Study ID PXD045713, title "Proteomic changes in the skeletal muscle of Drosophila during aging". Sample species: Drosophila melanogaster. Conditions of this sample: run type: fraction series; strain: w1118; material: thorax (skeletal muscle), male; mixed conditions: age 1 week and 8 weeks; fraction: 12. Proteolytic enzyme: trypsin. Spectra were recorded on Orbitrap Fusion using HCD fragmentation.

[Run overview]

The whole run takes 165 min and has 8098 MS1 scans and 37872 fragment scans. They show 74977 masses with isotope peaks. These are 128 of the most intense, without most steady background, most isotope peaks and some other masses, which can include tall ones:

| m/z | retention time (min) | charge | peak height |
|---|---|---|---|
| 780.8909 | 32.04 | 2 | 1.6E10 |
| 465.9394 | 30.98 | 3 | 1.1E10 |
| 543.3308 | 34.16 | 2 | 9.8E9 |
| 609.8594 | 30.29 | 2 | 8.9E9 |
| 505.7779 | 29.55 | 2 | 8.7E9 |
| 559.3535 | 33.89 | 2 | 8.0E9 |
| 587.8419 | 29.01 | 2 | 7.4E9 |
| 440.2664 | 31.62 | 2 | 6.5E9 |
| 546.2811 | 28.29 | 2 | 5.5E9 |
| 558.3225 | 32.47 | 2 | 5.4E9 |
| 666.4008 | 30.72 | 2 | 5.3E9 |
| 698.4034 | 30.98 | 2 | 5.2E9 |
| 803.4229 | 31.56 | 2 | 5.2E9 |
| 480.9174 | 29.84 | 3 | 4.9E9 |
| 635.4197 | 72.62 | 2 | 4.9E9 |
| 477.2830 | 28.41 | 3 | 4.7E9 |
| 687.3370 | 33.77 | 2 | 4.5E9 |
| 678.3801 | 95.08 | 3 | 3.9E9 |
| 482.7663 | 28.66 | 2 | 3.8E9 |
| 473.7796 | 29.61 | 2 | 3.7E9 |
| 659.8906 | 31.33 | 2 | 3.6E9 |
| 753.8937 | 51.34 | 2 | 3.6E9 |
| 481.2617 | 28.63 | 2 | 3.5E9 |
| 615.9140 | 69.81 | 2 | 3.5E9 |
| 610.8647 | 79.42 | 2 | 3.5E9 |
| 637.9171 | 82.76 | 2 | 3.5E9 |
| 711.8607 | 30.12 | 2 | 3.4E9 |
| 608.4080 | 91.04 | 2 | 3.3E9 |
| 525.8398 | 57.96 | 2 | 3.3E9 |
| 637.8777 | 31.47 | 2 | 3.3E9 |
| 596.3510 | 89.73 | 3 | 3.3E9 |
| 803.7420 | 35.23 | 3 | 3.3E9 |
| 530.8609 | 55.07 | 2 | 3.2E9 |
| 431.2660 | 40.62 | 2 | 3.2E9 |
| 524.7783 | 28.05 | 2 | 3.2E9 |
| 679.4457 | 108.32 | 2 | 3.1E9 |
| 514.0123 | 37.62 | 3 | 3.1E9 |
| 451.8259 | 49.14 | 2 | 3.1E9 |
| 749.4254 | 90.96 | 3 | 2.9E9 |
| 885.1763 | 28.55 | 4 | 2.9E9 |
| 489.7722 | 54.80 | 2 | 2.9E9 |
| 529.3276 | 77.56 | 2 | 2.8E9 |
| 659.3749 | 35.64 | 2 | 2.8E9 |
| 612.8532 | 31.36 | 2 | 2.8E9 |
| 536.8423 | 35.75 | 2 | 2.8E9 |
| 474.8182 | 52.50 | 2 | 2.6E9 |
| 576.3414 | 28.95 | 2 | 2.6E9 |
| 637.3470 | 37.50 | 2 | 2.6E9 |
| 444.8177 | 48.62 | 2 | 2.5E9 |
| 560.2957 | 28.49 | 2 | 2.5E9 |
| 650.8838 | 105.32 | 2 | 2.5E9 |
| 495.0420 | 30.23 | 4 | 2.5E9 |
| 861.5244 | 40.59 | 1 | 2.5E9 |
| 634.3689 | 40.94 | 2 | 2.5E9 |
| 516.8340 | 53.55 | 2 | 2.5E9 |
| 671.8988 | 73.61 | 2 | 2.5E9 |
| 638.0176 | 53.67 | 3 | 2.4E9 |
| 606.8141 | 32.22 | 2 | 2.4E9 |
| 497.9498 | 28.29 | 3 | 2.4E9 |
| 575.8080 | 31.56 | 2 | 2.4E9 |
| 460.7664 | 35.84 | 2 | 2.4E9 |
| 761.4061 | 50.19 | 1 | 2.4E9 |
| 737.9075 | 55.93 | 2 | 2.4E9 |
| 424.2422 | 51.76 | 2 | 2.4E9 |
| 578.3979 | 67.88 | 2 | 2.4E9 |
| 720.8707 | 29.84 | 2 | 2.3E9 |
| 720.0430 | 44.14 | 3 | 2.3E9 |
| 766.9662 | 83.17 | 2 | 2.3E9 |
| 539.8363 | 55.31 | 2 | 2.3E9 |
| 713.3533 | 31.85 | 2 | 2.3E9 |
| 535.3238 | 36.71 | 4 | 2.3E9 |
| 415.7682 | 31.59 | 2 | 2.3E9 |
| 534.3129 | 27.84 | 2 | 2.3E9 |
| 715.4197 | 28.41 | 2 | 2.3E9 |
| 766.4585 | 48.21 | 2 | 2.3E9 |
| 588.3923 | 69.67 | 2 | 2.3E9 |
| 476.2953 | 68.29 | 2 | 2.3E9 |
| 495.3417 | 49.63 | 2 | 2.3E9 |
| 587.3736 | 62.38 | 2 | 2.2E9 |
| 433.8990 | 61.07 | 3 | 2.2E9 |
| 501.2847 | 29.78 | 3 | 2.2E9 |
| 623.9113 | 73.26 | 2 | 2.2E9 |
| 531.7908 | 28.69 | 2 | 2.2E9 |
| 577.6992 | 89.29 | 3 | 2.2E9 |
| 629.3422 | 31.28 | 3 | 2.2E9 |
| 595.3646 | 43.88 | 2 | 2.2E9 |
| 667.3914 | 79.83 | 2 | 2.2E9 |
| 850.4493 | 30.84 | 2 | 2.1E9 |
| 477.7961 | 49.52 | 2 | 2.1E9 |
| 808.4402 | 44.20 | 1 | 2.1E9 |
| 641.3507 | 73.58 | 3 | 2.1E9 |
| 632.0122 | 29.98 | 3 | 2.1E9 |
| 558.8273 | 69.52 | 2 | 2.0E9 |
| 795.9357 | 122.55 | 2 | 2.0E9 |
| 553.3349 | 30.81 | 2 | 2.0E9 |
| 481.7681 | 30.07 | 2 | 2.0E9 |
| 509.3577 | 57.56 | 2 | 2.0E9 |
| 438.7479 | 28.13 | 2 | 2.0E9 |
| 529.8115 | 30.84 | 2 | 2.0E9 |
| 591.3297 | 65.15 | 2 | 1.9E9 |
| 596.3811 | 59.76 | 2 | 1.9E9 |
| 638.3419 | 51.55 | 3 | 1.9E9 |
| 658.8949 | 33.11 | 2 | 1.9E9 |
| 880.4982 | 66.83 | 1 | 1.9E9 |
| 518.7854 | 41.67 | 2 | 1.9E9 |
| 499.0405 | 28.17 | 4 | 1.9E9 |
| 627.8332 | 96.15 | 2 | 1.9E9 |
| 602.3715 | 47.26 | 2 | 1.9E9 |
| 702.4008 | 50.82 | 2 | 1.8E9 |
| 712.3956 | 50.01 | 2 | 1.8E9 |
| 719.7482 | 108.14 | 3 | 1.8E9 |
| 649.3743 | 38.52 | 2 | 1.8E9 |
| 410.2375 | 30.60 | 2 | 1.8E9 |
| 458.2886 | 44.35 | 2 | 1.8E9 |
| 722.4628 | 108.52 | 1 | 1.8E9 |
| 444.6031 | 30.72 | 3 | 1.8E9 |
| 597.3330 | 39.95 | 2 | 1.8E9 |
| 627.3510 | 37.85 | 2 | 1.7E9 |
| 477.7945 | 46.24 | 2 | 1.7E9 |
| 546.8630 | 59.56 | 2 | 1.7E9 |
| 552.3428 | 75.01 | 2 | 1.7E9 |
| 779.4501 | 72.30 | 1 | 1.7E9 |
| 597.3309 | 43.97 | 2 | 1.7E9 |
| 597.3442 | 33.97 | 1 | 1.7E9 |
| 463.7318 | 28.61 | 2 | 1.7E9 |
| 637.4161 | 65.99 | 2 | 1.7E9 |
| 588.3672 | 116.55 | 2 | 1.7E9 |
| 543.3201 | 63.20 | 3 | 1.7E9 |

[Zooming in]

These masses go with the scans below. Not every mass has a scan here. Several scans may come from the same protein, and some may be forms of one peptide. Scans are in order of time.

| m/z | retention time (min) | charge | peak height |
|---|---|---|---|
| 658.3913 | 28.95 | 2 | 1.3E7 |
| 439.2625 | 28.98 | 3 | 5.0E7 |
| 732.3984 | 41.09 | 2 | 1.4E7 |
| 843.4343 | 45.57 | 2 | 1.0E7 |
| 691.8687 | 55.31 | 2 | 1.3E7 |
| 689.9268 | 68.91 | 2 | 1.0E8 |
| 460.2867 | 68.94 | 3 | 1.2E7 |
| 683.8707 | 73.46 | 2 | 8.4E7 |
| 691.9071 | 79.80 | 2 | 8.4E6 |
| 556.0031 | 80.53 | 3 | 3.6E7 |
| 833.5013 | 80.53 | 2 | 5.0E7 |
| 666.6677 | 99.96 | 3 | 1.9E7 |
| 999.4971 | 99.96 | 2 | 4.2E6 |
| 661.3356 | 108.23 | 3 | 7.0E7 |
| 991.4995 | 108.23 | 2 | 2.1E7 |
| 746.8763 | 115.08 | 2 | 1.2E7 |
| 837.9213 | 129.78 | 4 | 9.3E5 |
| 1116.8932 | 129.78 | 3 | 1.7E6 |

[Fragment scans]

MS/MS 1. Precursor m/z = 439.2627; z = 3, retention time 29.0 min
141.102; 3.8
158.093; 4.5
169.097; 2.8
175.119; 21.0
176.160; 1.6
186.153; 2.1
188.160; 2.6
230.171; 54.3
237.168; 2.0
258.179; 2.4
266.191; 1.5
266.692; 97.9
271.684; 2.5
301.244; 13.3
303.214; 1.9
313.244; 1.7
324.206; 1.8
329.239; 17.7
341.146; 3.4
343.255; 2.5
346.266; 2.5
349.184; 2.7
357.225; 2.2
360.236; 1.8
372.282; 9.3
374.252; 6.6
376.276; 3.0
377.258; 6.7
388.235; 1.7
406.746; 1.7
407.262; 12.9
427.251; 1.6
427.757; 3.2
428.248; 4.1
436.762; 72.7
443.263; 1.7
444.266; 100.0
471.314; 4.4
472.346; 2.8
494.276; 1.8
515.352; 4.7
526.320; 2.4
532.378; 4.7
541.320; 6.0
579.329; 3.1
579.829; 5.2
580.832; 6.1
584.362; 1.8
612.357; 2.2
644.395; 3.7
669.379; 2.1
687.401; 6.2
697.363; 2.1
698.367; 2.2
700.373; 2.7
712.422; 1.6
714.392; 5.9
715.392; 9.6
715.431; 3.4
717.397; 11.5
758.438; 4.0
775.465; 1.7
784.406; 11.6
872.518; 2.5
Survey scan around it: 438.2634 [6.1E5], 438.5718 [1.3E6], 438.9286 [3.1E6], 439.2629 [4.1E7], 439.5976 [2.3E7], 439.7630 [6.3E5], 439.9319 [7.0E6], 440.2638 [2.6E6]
Peptide candidates: {"(tmt)-VDPAGDK(tmt)R": 0.99}
Source protein: Limpet, isoform K (Lmpt, Q7KUQ6)
Labelled peaks:
ion	m/z
b2	444.27
y2(2+)	266.69
y6(2+)	436.76
whole tag	230.17
y1	175.12
b1	329.24
a1	301.24
b6	784.41
y4-NH3	687.40
b3	541.32
y2-NH3	515.35
y2	532.38
y1-NH3	158.09
y6-NH3(2+)	428.25
y5-NH3	758.44
internal PA-CO	141.10
internal DPAG	341.15
y6-H2O(2+)	427.76
internal PA	169.10
y6	872.52
y2-NH3(2+)	258.18
b4	612.36
b5	669.38
y3(2+)	324.21
a4	584.36
y7(2+)	494.28
y5(2+)	388.24
y5	775.47

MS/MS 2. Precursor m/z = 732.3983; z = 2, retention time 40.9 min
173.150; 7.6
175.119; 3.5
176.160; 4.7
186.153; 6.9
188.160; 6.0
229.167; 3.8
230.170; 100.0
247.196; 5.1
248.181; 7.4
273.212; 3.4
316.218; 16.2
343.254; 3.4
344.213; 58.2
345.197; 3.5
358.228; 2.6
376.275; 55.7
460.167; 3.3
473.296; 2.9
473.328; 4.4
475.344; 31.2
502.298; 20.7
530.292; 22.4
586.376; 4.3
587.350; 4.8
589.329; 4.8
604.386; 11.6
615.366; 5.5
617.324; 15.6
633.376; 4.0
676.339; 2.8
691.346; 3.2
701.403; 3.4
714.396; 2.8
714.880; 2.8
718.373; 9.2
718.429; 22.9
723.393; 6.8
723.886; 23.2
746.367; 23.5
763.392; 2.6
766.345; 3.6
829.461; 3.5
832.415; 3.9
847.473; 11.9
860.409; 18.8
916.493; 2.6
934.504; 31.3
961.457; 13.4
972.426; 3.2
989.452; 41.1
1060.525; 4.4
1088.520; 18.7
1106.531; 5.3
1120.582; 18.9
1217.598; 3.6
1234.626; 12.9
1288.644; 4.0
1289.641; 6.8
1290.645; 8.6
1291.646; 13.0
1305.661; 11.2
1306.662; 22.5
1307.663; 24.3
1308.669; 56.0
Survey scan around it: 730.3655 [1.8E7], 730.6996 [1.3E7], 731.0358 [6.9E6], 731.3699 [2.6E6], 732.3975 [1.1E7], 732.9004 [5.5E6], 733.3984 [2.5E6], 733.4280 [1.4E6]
Peptide candidates: {"(tmt)-NWSENEVK(tmt)": 0.99}
Source protein: Large ribosomal subunit protein uL29m (mRpL47, Q8T3V6)
Labelled peaks:
ion	m/z
whole tag	230.17
b1	344.21
y1	376.28
b6	989.45
y6	934.50
y2	475.34
b4	746.37
precursor-NH3(2+)	723.89
y4	718.43
b2	530.29
a2	502.30
y7	1120.58
b5	860.41
b7	1088.52
a1	316.22
b3	617.32
a6	961.46
y5	847.47
y3	604.39
a4	718.37
precursor-H2O(2+)	723.39
a3	589.33
a7	1060.53
y3-H2O	586.38
a5	832.42
y5-H2O	829.46
y4-NH3	701.40
internal SENE	460.17
b6-NH3	972.43
y6-H2O	916.49

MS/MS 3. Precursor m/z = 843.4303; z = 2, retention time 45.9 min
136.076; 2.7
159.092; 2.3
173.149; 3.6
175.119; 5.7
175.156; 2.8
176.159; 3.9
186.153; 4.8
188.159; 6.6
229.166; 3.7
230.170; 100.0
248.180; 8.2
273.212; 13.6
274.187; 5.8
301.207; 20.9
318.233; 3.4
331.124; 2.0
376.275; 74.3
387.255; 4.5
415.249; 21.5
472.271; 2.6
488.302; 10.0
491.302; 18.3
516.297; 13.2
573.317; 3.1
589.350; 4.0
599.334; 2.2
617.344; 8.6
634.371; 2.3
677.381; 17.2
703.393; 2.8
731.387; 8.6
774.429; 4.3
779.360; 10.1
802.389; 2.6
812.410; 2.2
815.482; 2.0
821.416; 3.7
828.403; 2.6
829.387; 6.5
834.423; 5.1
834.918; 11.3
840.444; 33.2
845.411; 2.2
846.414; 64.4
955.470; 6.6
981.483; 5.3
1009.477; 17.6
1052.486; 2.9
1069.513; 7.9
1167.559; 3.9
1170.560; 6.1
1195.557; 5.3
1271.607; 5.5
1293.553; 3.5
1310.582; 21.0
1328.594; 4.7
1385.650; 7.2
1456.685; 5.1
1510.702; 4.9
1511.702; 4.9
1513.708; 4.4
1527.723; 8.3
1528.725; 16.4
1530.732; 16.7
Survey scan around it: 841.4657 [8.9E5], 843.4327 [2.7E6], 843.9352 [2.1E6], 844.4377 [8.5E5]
Peptide candidates: {"(tmt)-ANTTNDYWDK(tmt)": 0.99}
Source protein: SD04973p (anon-WO0118547.91, Q960E4)
Labelled peaks:
ion	m/z
whole tag	230.17
y1	376.28
b6	846.41
y4	840.44
b2	415.25
b9	1310.58
b1	301.21
y2	491.30
b7	1009.48
y3	677.38
a1	273.21
b3	516.30
precursor-NH3(2+)	834.92
a3	488.30
b4	617.34
b5	731.39
y6	1069.51
y9	1385.65
y5	955.47
b6-NH3	829.39
y7	1170.56
y8	1271.61
b8	1195.56
a7	981.48
precursor-H2O(2+)	834.42
a2	387.26
a4	589.35
a8	1167.56
b9-NH3	1293.55
y6-NH3	1052.49
a5	703.39
Y immonium	136.08
b6-H2O	828.40
W immonium	159.09
b4-H2O	599.33
internal TND	331.12

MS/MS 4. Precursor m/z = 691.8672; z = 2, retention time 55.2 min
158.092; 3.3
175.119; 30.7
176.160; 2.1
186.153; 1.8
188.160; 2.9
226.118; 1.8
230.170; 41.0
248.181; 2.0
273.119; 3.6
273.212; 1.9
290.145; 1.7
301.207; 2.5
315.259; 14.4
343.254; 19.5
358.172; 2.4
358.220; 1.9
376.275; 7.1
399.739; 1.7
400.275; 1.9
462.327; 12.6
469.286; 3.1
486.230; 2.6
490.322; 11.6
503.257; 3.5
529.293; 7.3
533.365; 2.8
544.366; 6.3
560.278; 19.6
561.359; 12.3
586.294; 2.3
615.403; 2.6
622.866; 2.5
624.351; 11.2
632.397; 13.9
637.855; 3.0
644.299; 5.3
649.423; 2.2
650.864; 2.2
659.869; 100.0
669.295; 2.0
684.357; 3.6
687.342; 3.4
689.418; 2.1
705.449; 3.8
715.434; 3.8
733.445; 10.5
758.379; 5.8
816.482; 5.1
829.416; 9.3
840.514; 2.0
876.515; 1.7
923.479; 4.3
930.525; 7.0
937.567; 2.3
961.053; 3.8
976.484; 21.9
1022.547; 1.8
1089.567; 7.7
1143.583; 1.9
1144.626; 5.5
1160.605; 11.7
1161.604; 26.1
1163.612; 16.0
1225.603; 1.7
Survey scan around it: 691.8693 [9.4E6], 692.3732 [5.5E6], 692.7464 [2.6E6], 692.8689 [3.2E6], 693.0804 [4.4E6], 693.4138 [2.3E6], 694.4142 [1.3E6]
Peptide candidates: {"(tmt)-LFAATM(ox)NVDR": 0.99}
Source protein: IP11925p (CT33083, Q9VBT8)
Labelled peaks:
ion	m/z
precursor-CH4SO(2+)	659.87
whole tag	230.17
y1	175.12
y9-CH4SO	976.48
b1	343.25
a1	315.26
b4	632.40
a2	462.33
b3	561.36
b2	490.32
b5	733.45
y8-CH4SO	829.42
b7-CH4SO	930.53
y7-CH4SO	758.38
b9-CH4SO	1144.63
b6-CH4SO	816.48
a5	705.45
b5-H2O	715.43
y2-NH3	273.12
y4	503.26
y6-CH4SO	687.34
y1-NH3	158.09
a3	533.37
y4-NH3	486.23
y5-CH4SO	586.29
y2	290.15

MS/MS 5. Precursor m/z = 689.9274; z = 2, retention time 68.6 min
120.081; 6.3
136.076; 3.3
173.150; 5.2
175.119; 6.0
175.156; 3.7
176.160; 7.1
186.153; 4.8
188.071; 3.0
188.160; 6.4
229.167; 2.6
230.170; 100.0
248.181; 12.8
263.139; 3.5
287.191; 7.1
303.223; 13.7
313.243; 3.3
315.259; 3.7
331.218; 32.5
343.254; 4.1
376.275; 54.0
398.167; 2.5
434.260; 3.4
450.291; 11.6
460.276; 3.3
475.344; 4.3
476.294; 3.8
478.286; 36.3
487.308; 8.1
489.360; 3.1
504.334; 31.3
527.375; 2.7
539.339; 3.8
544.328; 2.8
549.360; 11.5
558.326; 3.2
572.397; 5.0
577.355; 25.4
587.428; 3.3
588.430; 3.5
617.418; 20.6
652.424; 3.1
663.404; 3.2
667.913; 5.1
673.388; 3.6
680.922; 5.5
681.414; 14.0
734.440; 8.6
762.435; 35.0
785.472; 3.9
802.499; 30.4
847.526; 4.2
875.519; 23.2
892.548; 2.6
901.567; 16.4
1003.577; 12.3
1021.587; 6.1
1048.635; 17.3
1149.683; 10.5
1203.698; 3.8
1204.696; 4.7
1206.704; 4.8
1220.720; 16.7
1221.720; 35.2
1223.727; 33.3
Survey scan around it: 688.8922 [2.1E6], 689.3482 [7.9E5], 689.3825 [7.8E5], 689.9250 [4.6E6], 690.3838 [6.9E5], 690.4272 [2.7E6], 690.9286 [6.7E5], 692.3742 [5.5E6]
Peptide candidates: {"(tmt)-TFVNALQK(tmt)": 0.99}
Source protein: Eukaryotic translation initiation factor 3 subunit E (eIF3e, O77410)
Labelled peaks:
ion	m/z
whole tag	230.17
y1	376.28
b2	478.29
b5	762.44
b1	331.22
y2	504.33
y5	802.50
b3	577.36
b6	875.52
y3	617.42
y7	1048.64
y6	901.57
precursor-NH3(2+)	681.41
a1	303.22
b7	1003.58
a2	450.29
a3	549.36
a5	734.44
y2-NH3	487.31
F immonium	120.08
precursor-H2O(2+)	680.92
a6	847.53
y5-NH3	785.47
b4-H2O	673.39
b2-H2O	460.28

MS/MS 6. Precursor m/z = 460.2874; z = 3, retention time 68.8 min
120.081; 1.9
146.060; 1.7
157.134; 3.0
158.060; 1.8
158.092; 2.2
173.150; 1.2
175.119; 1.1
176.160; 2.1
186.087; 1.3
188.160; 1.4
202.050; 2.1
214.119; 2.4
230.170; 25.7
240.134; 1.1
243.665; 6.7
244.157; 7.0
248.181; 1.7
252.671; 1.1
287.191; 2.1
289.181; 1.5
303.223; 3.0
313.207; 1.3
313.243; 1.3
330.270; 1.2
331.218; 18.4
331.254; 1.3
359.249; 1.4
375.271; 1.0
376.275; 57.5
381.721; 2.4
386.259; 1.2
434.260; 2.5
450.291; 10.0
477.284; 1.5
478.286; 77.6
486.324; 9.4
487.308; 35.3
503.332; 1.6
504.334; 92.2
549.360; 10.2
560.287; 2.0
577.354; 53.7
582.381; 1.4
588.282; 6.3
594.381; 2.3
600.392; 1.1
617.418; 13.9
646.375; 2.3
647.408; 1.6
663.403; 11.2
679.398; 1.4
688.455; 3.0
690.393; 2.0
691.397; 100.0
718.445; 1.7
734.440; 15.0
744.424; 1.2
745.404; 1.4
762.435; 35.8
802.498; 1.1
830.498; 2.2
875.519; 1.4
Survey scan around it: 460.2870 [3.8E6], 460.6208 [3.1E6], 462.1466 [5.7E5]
The same neutral mass as scan 5, at another charge and at about the same time. The peaks in common include that scan's b2, b3, b5, b6, y1, y2, y3 and y5.
Peptide candidates: {"(tmt)-TFVNALQK(tmt)": 0.99}
Source protein: Eukaryotic translation initiation factor 3 subunit E (eIF3e, O77410)
Labelled peaks:
ion	m/z
b4	691.40
y2	504.33
b2	478.29
y1	376.28
b3	577.35
b5	762.44
y2-NH3	487.31
whole tag	230.17
b1	331.22
a5	734.44
y3	617.42
a4	663.40
a3	549.36
a2	450.29
y2-H2O	486.32
y2-NH3(2+)	244.16
a1	303.22
y4	688.46
internal VN	214.12
internal NA-CO	158.09
F immonium	120.08
y1-NH3	359.25
b6	875.52
b5-NH3	745.40
internal NA	186.09
b5-H2O	744.42
y2(2+)	252.67
y5	802.50
y3-NH3	600.39

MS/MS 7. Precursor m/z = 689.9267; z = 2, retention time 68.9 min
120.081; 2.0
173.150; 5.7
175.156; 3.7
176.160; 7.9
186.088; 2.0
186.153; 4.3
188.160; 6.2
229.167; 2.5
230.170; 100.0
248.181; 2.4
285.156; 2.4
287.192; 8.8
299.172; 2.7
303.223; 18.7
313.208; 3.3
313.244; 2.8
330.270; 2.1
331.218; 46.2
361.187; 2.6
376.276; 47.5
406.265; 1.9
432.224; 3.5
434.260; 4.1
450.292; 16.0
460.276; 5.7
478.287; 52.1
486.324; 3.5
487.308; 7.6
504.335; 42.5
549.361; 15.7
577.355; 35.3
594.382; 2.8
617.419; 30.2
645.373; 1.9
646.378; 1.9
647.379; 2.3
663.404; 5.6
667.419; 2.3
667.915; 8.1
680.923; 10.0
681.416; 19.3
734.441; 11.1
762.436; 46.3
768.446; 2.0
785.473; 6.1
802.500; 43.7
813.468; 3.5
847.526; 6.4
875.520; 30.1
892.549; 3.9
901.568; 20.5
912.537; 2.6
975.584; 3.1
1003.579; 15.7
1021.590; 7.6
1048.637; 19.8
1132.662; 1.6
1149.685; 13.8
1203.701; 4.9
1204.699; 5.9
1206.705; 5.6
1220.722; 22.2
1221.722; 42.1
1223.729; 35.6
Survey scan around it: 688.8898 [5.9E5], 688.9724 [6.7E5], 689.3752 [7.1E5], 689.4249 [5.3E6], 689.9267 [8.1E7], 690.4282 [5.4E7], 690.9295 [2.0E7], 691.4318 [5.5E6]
Same precursor as scan 5 and at about the same time. Recurring here: that scan's b6, b7, y1, y2, y3, y5, y6 and y7.
Peptide candidates: {"(tmt)-TFVNALQK(tmt)": 0.99}
Source protein: Eukaryotic translation initiation factor 3 subunit E (eIF3e, O77410)
Labelled peaks:
ion	m/z
whole tag	230.17
b2	478.29
y1	376.28
b5	762.44
b1	331.22
y5	802.50
y2	504.34
b3	577.36
y3	617.42
b6	875.52
y6	901.57
y7	1048.64
precursor-NH3(2+)	681.42
a1	303.22
a2	450.29
a3	549.36
b7	1003.58
a5	734.44
precursor-H2O(2+)	680.92
y2-NH3	487.31
a6	847.53
y5-NH3	785.47
b2-H2O	460.28
y2-H2O	486.32
internal FVNA	432.22
a7	975.58
internal NAL	299.17
internal FVN	361.19
internal VNA	285.16
F immonium	120.08
internal NA	186.09

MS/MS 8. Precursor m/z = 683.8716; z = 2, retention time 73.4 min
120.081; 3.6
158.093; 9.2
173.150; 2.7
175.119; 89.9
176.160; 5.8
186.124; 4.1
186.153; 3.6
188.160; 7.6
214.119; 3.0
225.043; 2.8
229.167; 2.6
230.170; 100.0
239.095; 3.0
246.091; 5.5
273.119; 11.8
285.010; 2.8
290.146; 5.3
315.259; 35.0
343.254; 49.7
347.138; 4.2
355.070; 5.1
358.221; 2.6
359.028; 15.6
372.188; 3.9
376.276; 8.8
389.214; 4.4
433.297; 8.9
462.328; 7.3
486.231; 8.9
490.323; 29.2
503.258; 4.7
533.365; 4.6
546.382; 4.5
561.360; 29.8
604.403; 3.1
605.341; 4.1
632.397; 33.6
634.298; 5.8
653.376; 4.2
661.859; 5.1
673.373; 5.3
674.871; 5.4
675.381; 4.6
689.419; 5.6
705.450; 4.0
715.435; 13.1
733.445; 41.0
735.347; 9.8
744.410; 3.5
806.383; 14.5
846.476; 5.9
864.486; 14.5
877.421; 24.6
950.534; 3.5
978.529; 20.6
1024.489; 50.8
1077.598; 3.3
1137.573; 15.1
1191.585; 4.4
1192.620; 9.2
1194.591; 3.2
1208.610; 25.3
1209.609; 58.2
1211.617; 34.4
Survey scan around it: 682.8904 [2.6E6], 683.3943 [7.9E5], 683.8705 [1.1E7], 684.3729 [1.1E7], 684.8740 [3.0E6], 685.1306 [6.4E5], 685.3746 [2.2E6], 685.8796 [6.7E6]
Compared with scan 4, the neutral mass is about 15.99 Da lighter. The peaks in common include that scan's b1, b2, b3, b4, b5, y1, y2 and y4.
Peptide candidates: {"(tmt)-LFAATMNVDR": 0.99}
Source protein: IP11925p (CT33083, Q9VBT8)
Labelled peaks:
ion	m/z
whole tag	230.17
y1	175.12
y9	1024.49
b1	343.25
b5	733.45
a1	315.26
b4	632.40
b3	561.36
b2	490.32
y8	877.42
b7	978.53
b6	864.49
y7	806.38
b5-H2O	715.44
y2-NH3	273.12
y6	735.35
y1-NH3	158.09
b9	1192.62
y4-NH3	486.23
a2	462.33
b6-H2O	846.48
y5	634.30
internal MN	246.09
precursor-H2O(2+)	674.87
y2	290.15
y4	503.26
a3	533.37
y3	389.21
internal TMN	347.14
internal NV-CO	186.12
a5	705.45
y3-NH3	372.19
F immonium	120.08
a7	950.53
b8	1077.60
a4	604.40
internal NV	214.12

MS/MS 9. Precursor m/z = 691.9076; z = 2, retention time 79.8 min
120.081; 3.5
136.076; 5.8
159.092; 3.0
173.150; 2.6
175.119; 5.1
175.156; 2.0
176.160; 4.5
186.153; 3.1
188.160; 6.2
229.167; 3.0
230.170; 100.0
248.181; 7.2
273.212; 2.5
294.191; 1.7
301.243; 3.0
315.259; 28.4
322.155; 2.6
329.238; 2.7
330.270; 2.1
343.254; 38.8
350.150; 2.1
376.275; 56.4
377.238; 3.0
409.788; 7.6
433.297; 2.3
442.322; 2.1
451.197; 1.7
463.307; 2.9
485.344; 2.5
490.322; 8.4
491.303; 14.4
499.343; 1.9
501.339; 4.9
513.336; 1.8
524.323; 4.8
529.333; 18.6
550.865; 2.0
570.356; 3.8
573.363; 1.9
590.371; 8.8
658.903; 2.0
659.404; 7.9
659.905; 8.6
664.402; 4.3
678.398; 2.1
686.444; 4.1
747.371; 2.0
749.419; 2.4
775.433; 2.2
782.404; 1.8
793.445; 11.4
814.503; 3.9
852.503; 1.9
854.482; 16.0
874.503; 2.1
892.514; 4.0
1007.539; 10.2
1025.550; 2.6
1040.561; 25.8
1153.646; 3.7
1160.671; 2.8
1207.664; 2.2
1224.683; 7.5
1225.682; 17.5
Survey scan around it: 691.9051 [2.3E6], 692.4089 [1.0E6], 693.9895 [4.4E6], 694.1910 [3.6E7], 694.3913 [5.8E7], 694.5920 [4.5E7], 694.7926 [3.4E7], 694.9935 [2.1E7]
Peptide candidates: {"(tmt)-IWYTVDK(tmt)": 0.90}
Source protein: NADH-cytochrome b5 reductase (Dmel\CG5946, X2JGK6)
Labelled peaks:
ion	m/z
whole tag	230.17
y1	376.28
b1	343.25
a1	315.26
y6	1040.56
b2	529.33
y5	854.48
y2	491.30
b4	793.45
b6	1007.54
y3	590.37
Y immonium	136.08
a2	501.34
a3	664.40
b5	892.51
W immonium	159.09
internal WY-CO	322.16
b4-H2O	775.43
b5-H2O	874.50
internal WY	350.15
internal WYT	451.20

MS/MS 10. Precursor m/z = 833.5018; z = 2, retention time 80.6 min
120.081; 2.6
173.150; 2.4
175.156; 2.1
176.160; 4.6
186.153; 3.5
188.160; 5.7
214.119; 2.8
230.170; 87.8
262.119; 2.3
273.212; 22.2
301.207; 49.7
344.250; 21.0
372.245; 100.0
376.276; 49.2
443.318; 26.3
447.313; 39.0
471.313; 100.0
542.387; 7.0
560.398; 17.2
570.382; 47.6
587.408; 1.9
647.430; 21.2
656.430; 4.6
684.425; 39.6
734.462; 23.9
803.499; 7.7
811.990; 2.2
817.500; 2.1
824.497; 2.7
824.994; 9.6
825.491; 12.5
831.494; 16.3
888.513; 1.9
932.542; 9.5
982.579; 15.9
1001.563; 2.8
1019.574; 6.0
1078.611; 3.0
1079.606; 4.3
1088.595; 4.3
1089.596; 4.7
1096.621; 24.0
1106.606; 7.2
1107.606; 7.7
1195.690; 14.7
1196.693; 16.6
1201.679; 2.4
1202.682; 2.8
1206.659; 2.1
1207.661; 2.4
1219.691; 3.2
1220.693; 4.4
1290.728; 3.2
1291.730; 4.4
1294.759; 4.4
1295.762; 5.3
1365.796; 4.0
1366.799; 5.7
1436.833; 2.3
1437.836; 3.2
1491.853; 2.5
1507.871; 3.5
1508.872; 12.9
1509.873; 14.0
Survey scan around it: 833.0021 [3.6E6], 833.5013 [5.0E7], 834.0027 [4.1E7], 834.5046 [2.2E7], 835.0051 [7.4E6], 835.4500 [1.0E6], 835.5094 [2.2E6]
Peptide candidates: {"(tmt)-AAVVNFTSSLAK(tmt)": 0.99}
Source protein: Alcohol dehydrogenase (Adh, P00334)
Labelled peaks:
ion	m/z
b2	372.25
b3	471.31
whole tag	230.17
b1	301.21
y1	376.28
b4	570.38
b5	684.43
y2	447.31
a3	443.32
y8	1096.62
y5	734.46
a1	273.21
y4	647.43
a2	344.25
y3	560.40
y9 iso1	1196.69
b6	831.49
y7	982.58
y9	1195.69
precursor-NH3(2+) iso1	825.49
precursor-NH3(2+)	824.99
b7	932.54
b9 iso1	1107.61
a6	803.50
b9	1106.61
y3-H2O	542.39
b8	1019.57
y11 iso1	1366.80
y10 iso1	1295.76
b9-H2O iso1	1089.60
a5	656.43
b10 iso1	1220.69
b11 iso1	1291.73
y10	1294.76
b9-H2O	1088.60
y11	1365.80
b10	1219.69
b11	1290.73
y8-H2O	1078.61
internal VN	214.12
b8-H2O	1001.56
b10-H2O iso1	1202.68
precursor-H2O(2+)	824.50
F immonium	120.08
b10-H2O	1201.68
internal NF	262.12
y6-H2O	817.50

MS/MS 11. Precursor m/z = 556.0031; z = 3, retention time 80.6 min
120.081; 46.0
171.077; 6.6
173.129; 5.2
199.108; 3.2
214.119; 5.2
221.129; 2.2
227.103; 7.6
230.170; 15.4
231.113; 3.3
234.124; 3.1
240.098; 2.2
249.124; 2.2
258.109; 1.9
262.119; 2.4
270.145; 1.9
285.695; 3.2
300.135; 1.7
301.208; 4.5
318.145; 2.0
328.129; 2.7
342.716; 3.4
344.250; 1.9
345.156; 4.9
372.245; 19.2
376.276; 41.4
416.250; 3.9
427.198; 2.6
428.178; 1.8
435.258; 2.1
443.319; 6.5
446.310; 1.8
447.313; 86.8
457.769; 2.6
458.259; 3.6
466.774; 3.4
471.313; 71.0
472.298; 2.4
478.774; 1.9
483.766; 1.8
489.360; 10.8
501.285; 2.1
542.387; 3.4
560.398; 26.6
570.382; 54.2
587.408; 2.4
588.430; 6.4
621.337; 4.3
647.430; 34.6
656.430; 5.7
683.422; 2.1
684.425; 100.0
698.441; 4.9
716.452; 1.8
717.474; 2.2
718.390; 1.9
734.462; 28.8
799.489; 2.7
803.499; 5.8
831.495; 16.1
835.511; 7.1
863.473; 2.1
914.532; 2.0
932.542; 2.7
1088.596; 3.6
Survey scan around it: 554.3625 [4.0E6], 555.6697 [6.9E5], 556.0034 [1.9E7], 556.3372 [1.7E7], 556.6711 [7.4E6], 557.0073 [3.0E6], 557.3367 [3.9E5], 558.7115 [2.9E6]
Same neutral mass as scan 10, in a different charge state and at about the same time. The peaks in common include that scan's b5, b6, b7, y1, y2, y3, y4 and y5.
Peptide candidates: {"(tmt)-AAVVNFTSSLAK(tmt)": 0.99}
Source protein: Alcohol dehydrogenase (Adh, P00334)
Labelled peaks:
ion	m/z
b5	684.43
y2	447.31
b3	471.31
b4	570.38
F immonium	120.08
y1	376.28
y4	647.43
y5	734.46
y3	560.40
b2	372.25
b6	831.50
whole tag	230.17
y6	835.51
a3	443.32
a6	803.50
a5	656.43
internal VN	214.12
b1	301.21
b9-H2O	1088.60
y3-H2O	542.39
internal FT-H2O	231.11
internal NF-CO	234.12
b7	932.54
internal NF	262.12
internal FT-CO	221.13
internal FT	249.12
b7-H2O	914.53
a2	344.25
y5-H2O	716.45

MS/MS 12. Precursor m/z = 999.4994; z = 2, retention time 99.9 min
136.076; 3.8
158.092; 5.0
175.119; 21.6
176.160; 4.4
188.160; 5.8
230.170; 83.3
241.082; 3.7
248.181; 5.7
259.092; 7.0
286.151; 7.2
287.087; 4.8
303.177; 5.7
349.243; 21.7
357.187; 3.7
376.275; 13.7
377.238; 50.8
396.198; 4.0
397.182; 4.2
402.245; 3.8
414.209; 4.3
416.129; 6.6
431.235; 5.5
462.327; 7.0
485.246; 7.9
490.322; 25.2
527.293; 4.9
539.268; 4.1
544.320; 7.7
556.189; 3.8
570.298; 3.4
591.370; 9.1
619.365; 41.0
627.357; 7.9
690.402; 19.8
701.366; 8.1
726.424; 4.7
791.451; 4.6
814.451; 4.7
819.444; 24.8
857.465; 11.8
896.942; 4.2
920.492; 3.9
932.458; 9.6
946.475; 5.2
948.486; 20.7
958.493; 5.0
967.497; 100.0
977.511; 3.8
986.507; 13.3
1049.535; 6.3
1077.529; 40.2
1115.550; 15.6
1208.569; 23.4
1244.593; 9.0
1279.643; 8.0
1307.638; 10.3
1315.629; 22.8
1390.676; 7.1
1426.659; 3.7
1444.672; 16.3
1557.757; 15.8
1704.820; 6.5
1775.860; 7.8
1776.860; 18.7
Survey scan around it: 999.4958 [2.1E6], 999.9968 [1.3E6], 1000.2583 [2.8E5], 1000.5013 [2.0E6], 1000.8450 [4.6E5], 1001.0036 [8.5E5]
Peptide candidates: {"(tmt)-FLEAEEEMVM(ox)LQQR": 0.99}
Source protein: Limpet, isoform K (Lmpt, Q7KUQ6)
Labelled peaks:
ion	m/z
precursor-CH4SO(2+)	967.50
whole tag	230.17
b1	377.24
b3	619.37
b7	1077.53
b2	490.32
b5	819.44
b8	1208.57
y11-CH4SO	1315.63
a1	349.24
y1	175.12
b6	948.49
b4	690.40
y12-CH4SO	1444.67
y13-CH4SO	1557.76
y9-CH4SO	1115.55
y8-CH4SO	986.51
y7-CH4SO	857.47
b9	1307.64
a3	591.37
y10-CH4SO	1244.59
a9	1279.64
y5-CH4SO	627.36
y4	544.32
y2-NH3	286.15
b10-CH4SO	1390.68
internal EE	259.09
a2	462.33
a7	1049.54
y2	303.18
y3	431.24
y1-NH3	158.09
y4-NH3	527.29
y6-CH4SO	726.42
a5	791.45
y3-NH3	414.21
a6	920.49
internal EE-H2O	241.08

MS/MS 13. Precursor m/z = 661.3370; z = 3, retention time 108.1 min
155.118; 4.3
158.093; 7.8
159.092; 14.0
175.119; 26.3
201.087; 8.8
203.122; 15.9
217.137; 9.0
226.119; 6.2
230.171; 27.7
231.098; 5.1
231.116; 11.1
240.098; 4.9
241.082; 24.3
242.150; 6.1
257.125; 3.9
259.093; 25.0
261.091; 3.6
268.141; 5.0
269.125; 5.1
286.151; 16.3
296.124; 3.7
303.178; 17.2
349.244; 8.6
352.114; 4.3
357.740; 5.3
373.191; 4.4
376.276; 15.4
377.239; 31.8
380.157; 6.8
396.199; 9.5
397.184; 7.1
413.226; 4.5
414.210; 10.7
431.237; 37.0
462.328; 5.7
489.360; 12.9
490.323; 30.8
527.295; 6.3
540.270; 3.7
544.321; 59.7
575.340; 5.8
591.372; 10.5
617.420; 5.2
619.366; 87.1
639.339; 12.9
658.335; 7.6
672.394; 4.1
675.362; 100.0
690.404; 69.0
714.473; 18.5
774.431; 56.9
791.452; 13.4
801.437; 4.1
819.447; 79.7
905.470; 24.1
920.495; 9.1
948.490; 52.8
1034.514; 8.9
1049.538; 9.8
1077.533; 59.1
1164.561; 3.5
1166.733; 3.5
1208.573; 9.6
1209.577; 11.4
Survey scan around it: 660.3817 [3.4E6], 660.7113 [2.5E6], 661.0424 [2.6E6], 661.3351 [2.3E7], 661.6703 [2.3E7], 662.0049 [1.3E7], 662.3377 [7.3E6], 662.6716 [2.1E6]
Relative to scan 12, the neutral mass is about 16.00 Da lighter. The peaks in common include that scan's b5, b6, b7, b8, y1, y2, y3 and y4.
Peptide candidates: {"(tmt)-FLEAEEEMVMLQQR": 0.99}
Source protein: Limpet, isoform K (Lmpt, Q7KUQ6)
Labelled peaks:
ion	m/z
y5	675.36
b3	619.37
b5	819.45
b4	690.40
y4	544.32
b7	1077.53
y6	774.43
b6	948.49
y3	431.24
b1	377.24
b2	490.32
whole tag	230.17
y1	175.12
internal EE	259.09
internal EE-H2O	241.08
y7	905.47
y2	303.18
y2-NH3	286.15
internal MV-CO	203.12
a5	791.45
b8 iso1	1209.58
internal MV	231.12
y3-NH3	414.21
a3	591.37
a7	1049.54
b8	1208.57
a6	920.50
y8	1034.51
internal EA	201.09
a1	349.24
y1-NH3	158.09
y5-NH3	658.34
y4-NH3	527.30
internal LQ	242.15
a2	462.33
internal EE-CO	231.10
y3-H2O	413.23
internal MLQ	373.19
b4-H2O	672.39
b5-H2O	801.44
internal QQ	257.13
internal EM	261.09

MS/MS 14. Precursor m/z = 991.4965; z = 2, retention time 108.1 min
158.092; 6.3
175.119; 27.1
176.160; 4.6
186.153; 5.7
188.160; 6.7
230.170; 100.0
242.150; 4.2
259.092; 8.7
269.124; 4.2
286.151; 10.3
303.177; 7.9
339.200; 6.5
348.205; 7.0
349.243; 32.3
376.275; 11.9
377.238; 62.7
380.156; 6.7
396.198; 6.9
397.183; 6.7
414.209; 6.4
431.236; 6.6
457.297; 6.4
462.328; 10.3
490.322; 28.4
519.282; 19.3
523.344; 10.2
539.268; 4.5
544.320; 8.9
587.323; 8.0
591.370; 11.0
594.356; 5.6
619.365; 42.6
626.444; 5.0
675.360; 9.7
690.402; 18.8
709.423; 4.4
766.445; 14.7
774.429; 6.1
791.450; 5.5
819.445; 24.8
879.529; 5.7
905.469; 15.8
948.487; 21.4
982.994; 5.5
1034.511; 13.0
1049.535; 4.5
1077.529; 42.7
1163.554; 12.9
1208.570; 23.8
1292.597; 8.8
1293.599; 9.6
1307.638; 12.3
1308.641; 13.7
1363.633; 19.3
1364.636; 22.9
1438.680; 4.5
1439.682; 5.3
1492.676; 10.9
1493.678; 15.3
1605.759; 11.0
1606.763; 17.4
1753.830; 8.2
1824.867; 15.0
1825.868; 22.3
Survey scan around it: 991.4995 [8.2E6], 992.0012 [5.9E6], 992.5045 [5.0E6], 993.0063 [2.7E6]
The same neutral mass as scan 13, at another charge and at about the same time. The peaks in common include that scan's y1, y2, y3, y4, y5, y6, y7 and y8.
Peptide candidates: {"(tmt)-FLEAEEEMVMLQQR": 0.99}
Source protein: Limpet, isoform K (Lmpt, Q7KUQ6)
Labelled peaks:
ion	m/z
whole tag	230.17
b1	377.24
b7	1077.53
b3	619.37
a1	349.24
b2	490.32
y1	175.12
b5	819.45
b8	1208.57
y11 iso1	1364.64
b6	948.49
y11	1363.63
b4	690.40
y13 iso1	1606.76
y7	905.47
y12 iso1	1493.68
b9 iso1	1308.64
y8	1034.51
y9	1163.55
b9	1307.64
y13	1605.76
a3	591.37
y12	1492.68
y2-NH3	286.15
a2	462.33
y5	675.36
y10 iso1	1293.60
y4	544.32
y10	1292.60
internal EE	259.09
y2	303.18
y3	431.24
y3-NH3	414.21
y1-NH3	158.09
y6	774.43
precursor-NH3(2+)	982.99
a5	791.45
b10 iso1	1439.68
b10	1438.68
a7	1049.54
internal LQ	242.15

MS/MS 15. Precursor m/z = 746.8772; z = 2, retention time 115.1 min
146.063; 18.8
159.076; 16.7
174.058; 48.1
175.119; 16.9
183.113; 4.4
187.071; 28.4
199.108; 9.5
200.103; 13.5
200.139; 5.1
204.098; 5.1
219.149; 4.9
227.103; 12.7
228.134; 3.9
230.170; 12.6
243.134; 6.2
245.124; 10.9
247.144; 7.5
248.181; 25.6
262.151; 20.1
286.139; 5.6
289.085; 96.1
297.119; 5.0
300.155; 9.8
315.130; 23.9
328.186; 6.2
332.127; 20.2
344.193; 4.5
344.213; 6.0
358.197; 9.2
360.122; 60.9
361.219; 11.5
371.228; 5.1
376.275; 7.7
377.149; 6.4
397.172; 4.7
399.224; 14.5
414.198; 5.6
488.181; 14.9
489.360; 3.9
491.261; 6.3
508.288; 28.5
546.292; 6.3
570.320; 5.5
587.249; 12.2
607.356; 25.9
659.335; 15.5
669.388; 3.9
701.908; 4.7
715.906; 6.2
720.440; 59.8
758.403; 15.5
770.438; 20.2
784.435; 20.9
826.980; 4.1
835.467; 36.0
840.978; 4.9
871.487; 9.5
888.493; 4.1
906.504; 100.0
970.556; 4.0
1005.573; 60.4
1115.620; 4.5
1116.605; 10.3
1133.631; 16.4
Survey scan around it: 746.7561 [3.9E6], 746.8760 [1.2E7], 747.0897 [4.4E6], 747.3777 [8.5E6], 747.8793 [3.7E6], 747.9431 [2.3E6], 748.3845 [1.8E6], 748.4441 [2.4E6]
Peptide candidates: {"(ac)-MDAQVADIVFVSR": 0.99}
Source protein: Isoform D of Protein Obscurin (Obsc, A8DYP0-2)
Labelled peaks:
ion	m/z
y8	906.50
b2	289.09
b3	360.12
y9	1005.57
y6	720.44
b1	174.06
y7	835.47
y4	508.29
internal DA	187.07
y5	607.36
internal DAQ	315.13
a3	332.13
y2	262.15
a1	146.06
y1	175.12
internal DA-CO	159.08
y10	1133.63
b4	488.18
internal VADI	399.22
internal AQ	200.10
b5	587.25
y3	361.22
y2-NH3	245.12
y10-NH3	1116.61
internal ADI	300.16
internal VF	247.14
y4-NH3	491.26
internal DIV	328.19
internal DAQV	414.20
internal VAD	286.14
internal QV-CO	200.14
internal VF-CO	219.15
y3-NH3	344.19
y10-H2O	1115.62
y8-H2O	888.49
internal QV	228.13

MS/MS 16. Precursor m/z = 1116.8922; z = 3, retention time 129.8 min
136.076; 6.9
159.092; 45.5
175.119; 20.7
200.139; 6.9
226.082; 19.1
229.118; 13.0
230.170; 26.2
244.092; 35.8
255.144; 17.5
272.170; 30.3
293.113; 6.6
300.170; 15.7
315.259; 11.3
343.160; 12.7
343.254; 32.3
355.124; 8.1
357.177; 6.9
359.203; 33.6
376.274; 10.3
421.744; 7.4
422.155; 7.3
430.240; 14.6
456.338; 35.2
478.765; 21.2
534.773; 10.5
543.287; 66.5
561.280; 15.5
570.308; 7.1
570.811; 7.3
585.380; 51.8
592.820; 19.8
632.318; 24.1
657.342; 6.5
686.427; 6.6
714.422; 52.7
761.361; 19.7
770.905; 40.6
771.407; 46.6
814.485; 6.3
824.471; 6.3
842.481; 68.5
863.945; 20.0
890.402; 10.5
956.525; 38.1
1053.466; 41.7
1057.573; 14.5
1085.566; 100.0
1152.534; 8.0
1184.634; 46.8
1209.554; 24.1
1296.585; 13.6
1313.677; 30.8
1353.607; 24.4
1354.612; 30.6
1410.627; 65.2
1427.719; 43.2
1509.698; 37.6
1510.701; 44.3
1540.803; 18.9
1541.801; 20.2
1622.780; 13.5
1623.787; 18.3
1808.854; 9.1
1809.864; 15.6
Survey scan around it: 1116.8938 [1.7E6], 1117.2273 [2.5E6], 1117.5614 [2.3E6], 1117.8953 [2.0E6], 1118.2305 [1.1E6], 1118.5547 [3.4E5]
Peptide candidates: {"(tmt)-ILEEQNEVENIWIVGGSGVYEEAMASPR": 0.99}
Source protein: Dihydrofolate reductase (Dhfr, P17719)
Labelled peaks:
ion	m/z
b7	1085.57
b5	842.48
y14	1410.63
b4	714.42
b3	585.38
b8	1184.63
W immonium	159.09
y15 iso1	1510.70
b10	1427.72
y9	1053.47
b6	956.53
y15	1509.70
internal NE	244.09
b2	456.34
y3	359.20
b1	343.25
b9	1313.68
y13 iso1	1354.61
y2	272.17
whole tag	230.17
y13	1353.61
y11	1209.55
y6	632.32
y1	175.12
b11 iso1	1541.80
y7	761.36
internal NE-H2O	226.08
b11	1540.80
y16 iso1	1623.79
y2-NH3	255.14
internal IW	300.17
y17 iso1	1809.86
y5	561.28
y4	430.24
a7	1057.57
y12	1296.59
y16	1622.78
internal EV	229.12
internal NEV	343.16
a1	315.26
y8	890.40
y17	1808.85
y10	1152.53
internal YEE	422.16
Y immonium	136.08
internal ENI	357.18
a4	686.43
internal YE	293.11
a5	814.49
b5-H2O	824.47

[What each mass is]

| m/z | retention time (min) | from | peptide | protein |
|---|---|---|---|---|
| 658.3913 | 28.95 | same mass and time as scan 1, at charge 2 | (tmt)-VDPAGDK(tmt)R | Lmpt |
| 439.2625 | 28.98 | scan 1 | (tmt)-VDPAGDK(tmt)R | Lmpt |
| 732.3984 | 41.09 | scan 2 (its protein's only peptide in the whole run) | (tmt)-NWSENEVK(tmt) | mRpL47 (rests on one peptide) |
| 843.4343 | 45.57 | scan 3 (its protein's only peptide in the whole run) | (tmt)-ANTTNDYWDK(tmt) | SD04973p (Q960E4) (rests on one peptide) |
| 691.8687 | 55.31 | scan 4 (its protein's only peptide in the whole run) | (tmt)-LFAATM(ox)NVDR | IP11925p (Q9VBT8) (rests on one peptide) |
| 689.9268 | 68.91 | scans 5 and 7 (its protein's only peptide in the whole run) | (tmt)-TFVNALQK(tmt) | eIF3e (rests on one peptide) |
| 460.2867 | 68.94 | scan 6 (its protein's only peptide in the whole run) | (tmt)-TFVNALQK(tmt) | eIF3e (rests on one peptide) |
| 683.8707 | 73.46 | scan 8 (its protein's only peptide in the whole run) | (tmt)-LFAATMNVDR | IP11925p (Q9VBT8) (rests on one peptide) |
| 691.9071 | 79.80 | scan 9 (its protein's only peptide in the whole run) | (tmt)-IWYTVDK(tmt) | NADH-cytochrome b5 reductase (X2JGK6) (rests on one peptide) |
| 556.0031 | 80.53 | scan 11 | (tmt)-AAVVNFTSSLAK(tmt) | Adh |
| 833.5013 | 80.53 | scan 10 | (tmt)-AAVVNFTSSLAK(tmt) | Adh |
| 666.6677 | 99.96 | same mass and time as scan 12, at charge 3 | (tmt)-FLEAEEEMVM(ox)LQQR | Lmpt |
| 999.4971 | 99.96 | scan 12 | (tmt)-FLEAEEEMVM(ox)LQQR | Lmpt |
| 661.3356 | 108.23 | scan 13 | (tmt)-FLEAEEEMVMLQQR | Lmpt |
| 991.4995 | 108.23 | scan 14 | (tmt)-FLEAEEEMVMLQQR | Lmpt |
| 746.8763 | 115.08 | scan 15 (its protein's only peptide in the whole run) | (ac)-MDAQVADIVFVSR | Obsc (rests on one peptide) |
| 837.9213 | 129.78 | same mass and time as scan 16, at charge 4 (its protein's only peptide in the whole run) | (tmt)-ILEEQNEVENIWIVGGSGVYEEAMASPR | Dhfr (rests on one peptide) |
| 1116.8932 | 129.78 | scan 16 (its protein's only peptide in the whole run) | (tmt)-ILEEQNEVENIWIVGGSGVYEEAMASPR | Dhfr (rests on one peptide) |

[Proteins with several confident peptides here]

- Scans 1, 12, 13 and 14: 2 peptides of Limpet, isoform K (Lmpt, Q7KUQ6). These scans cover residues 95-102 and 345-358 of its 2147 residues.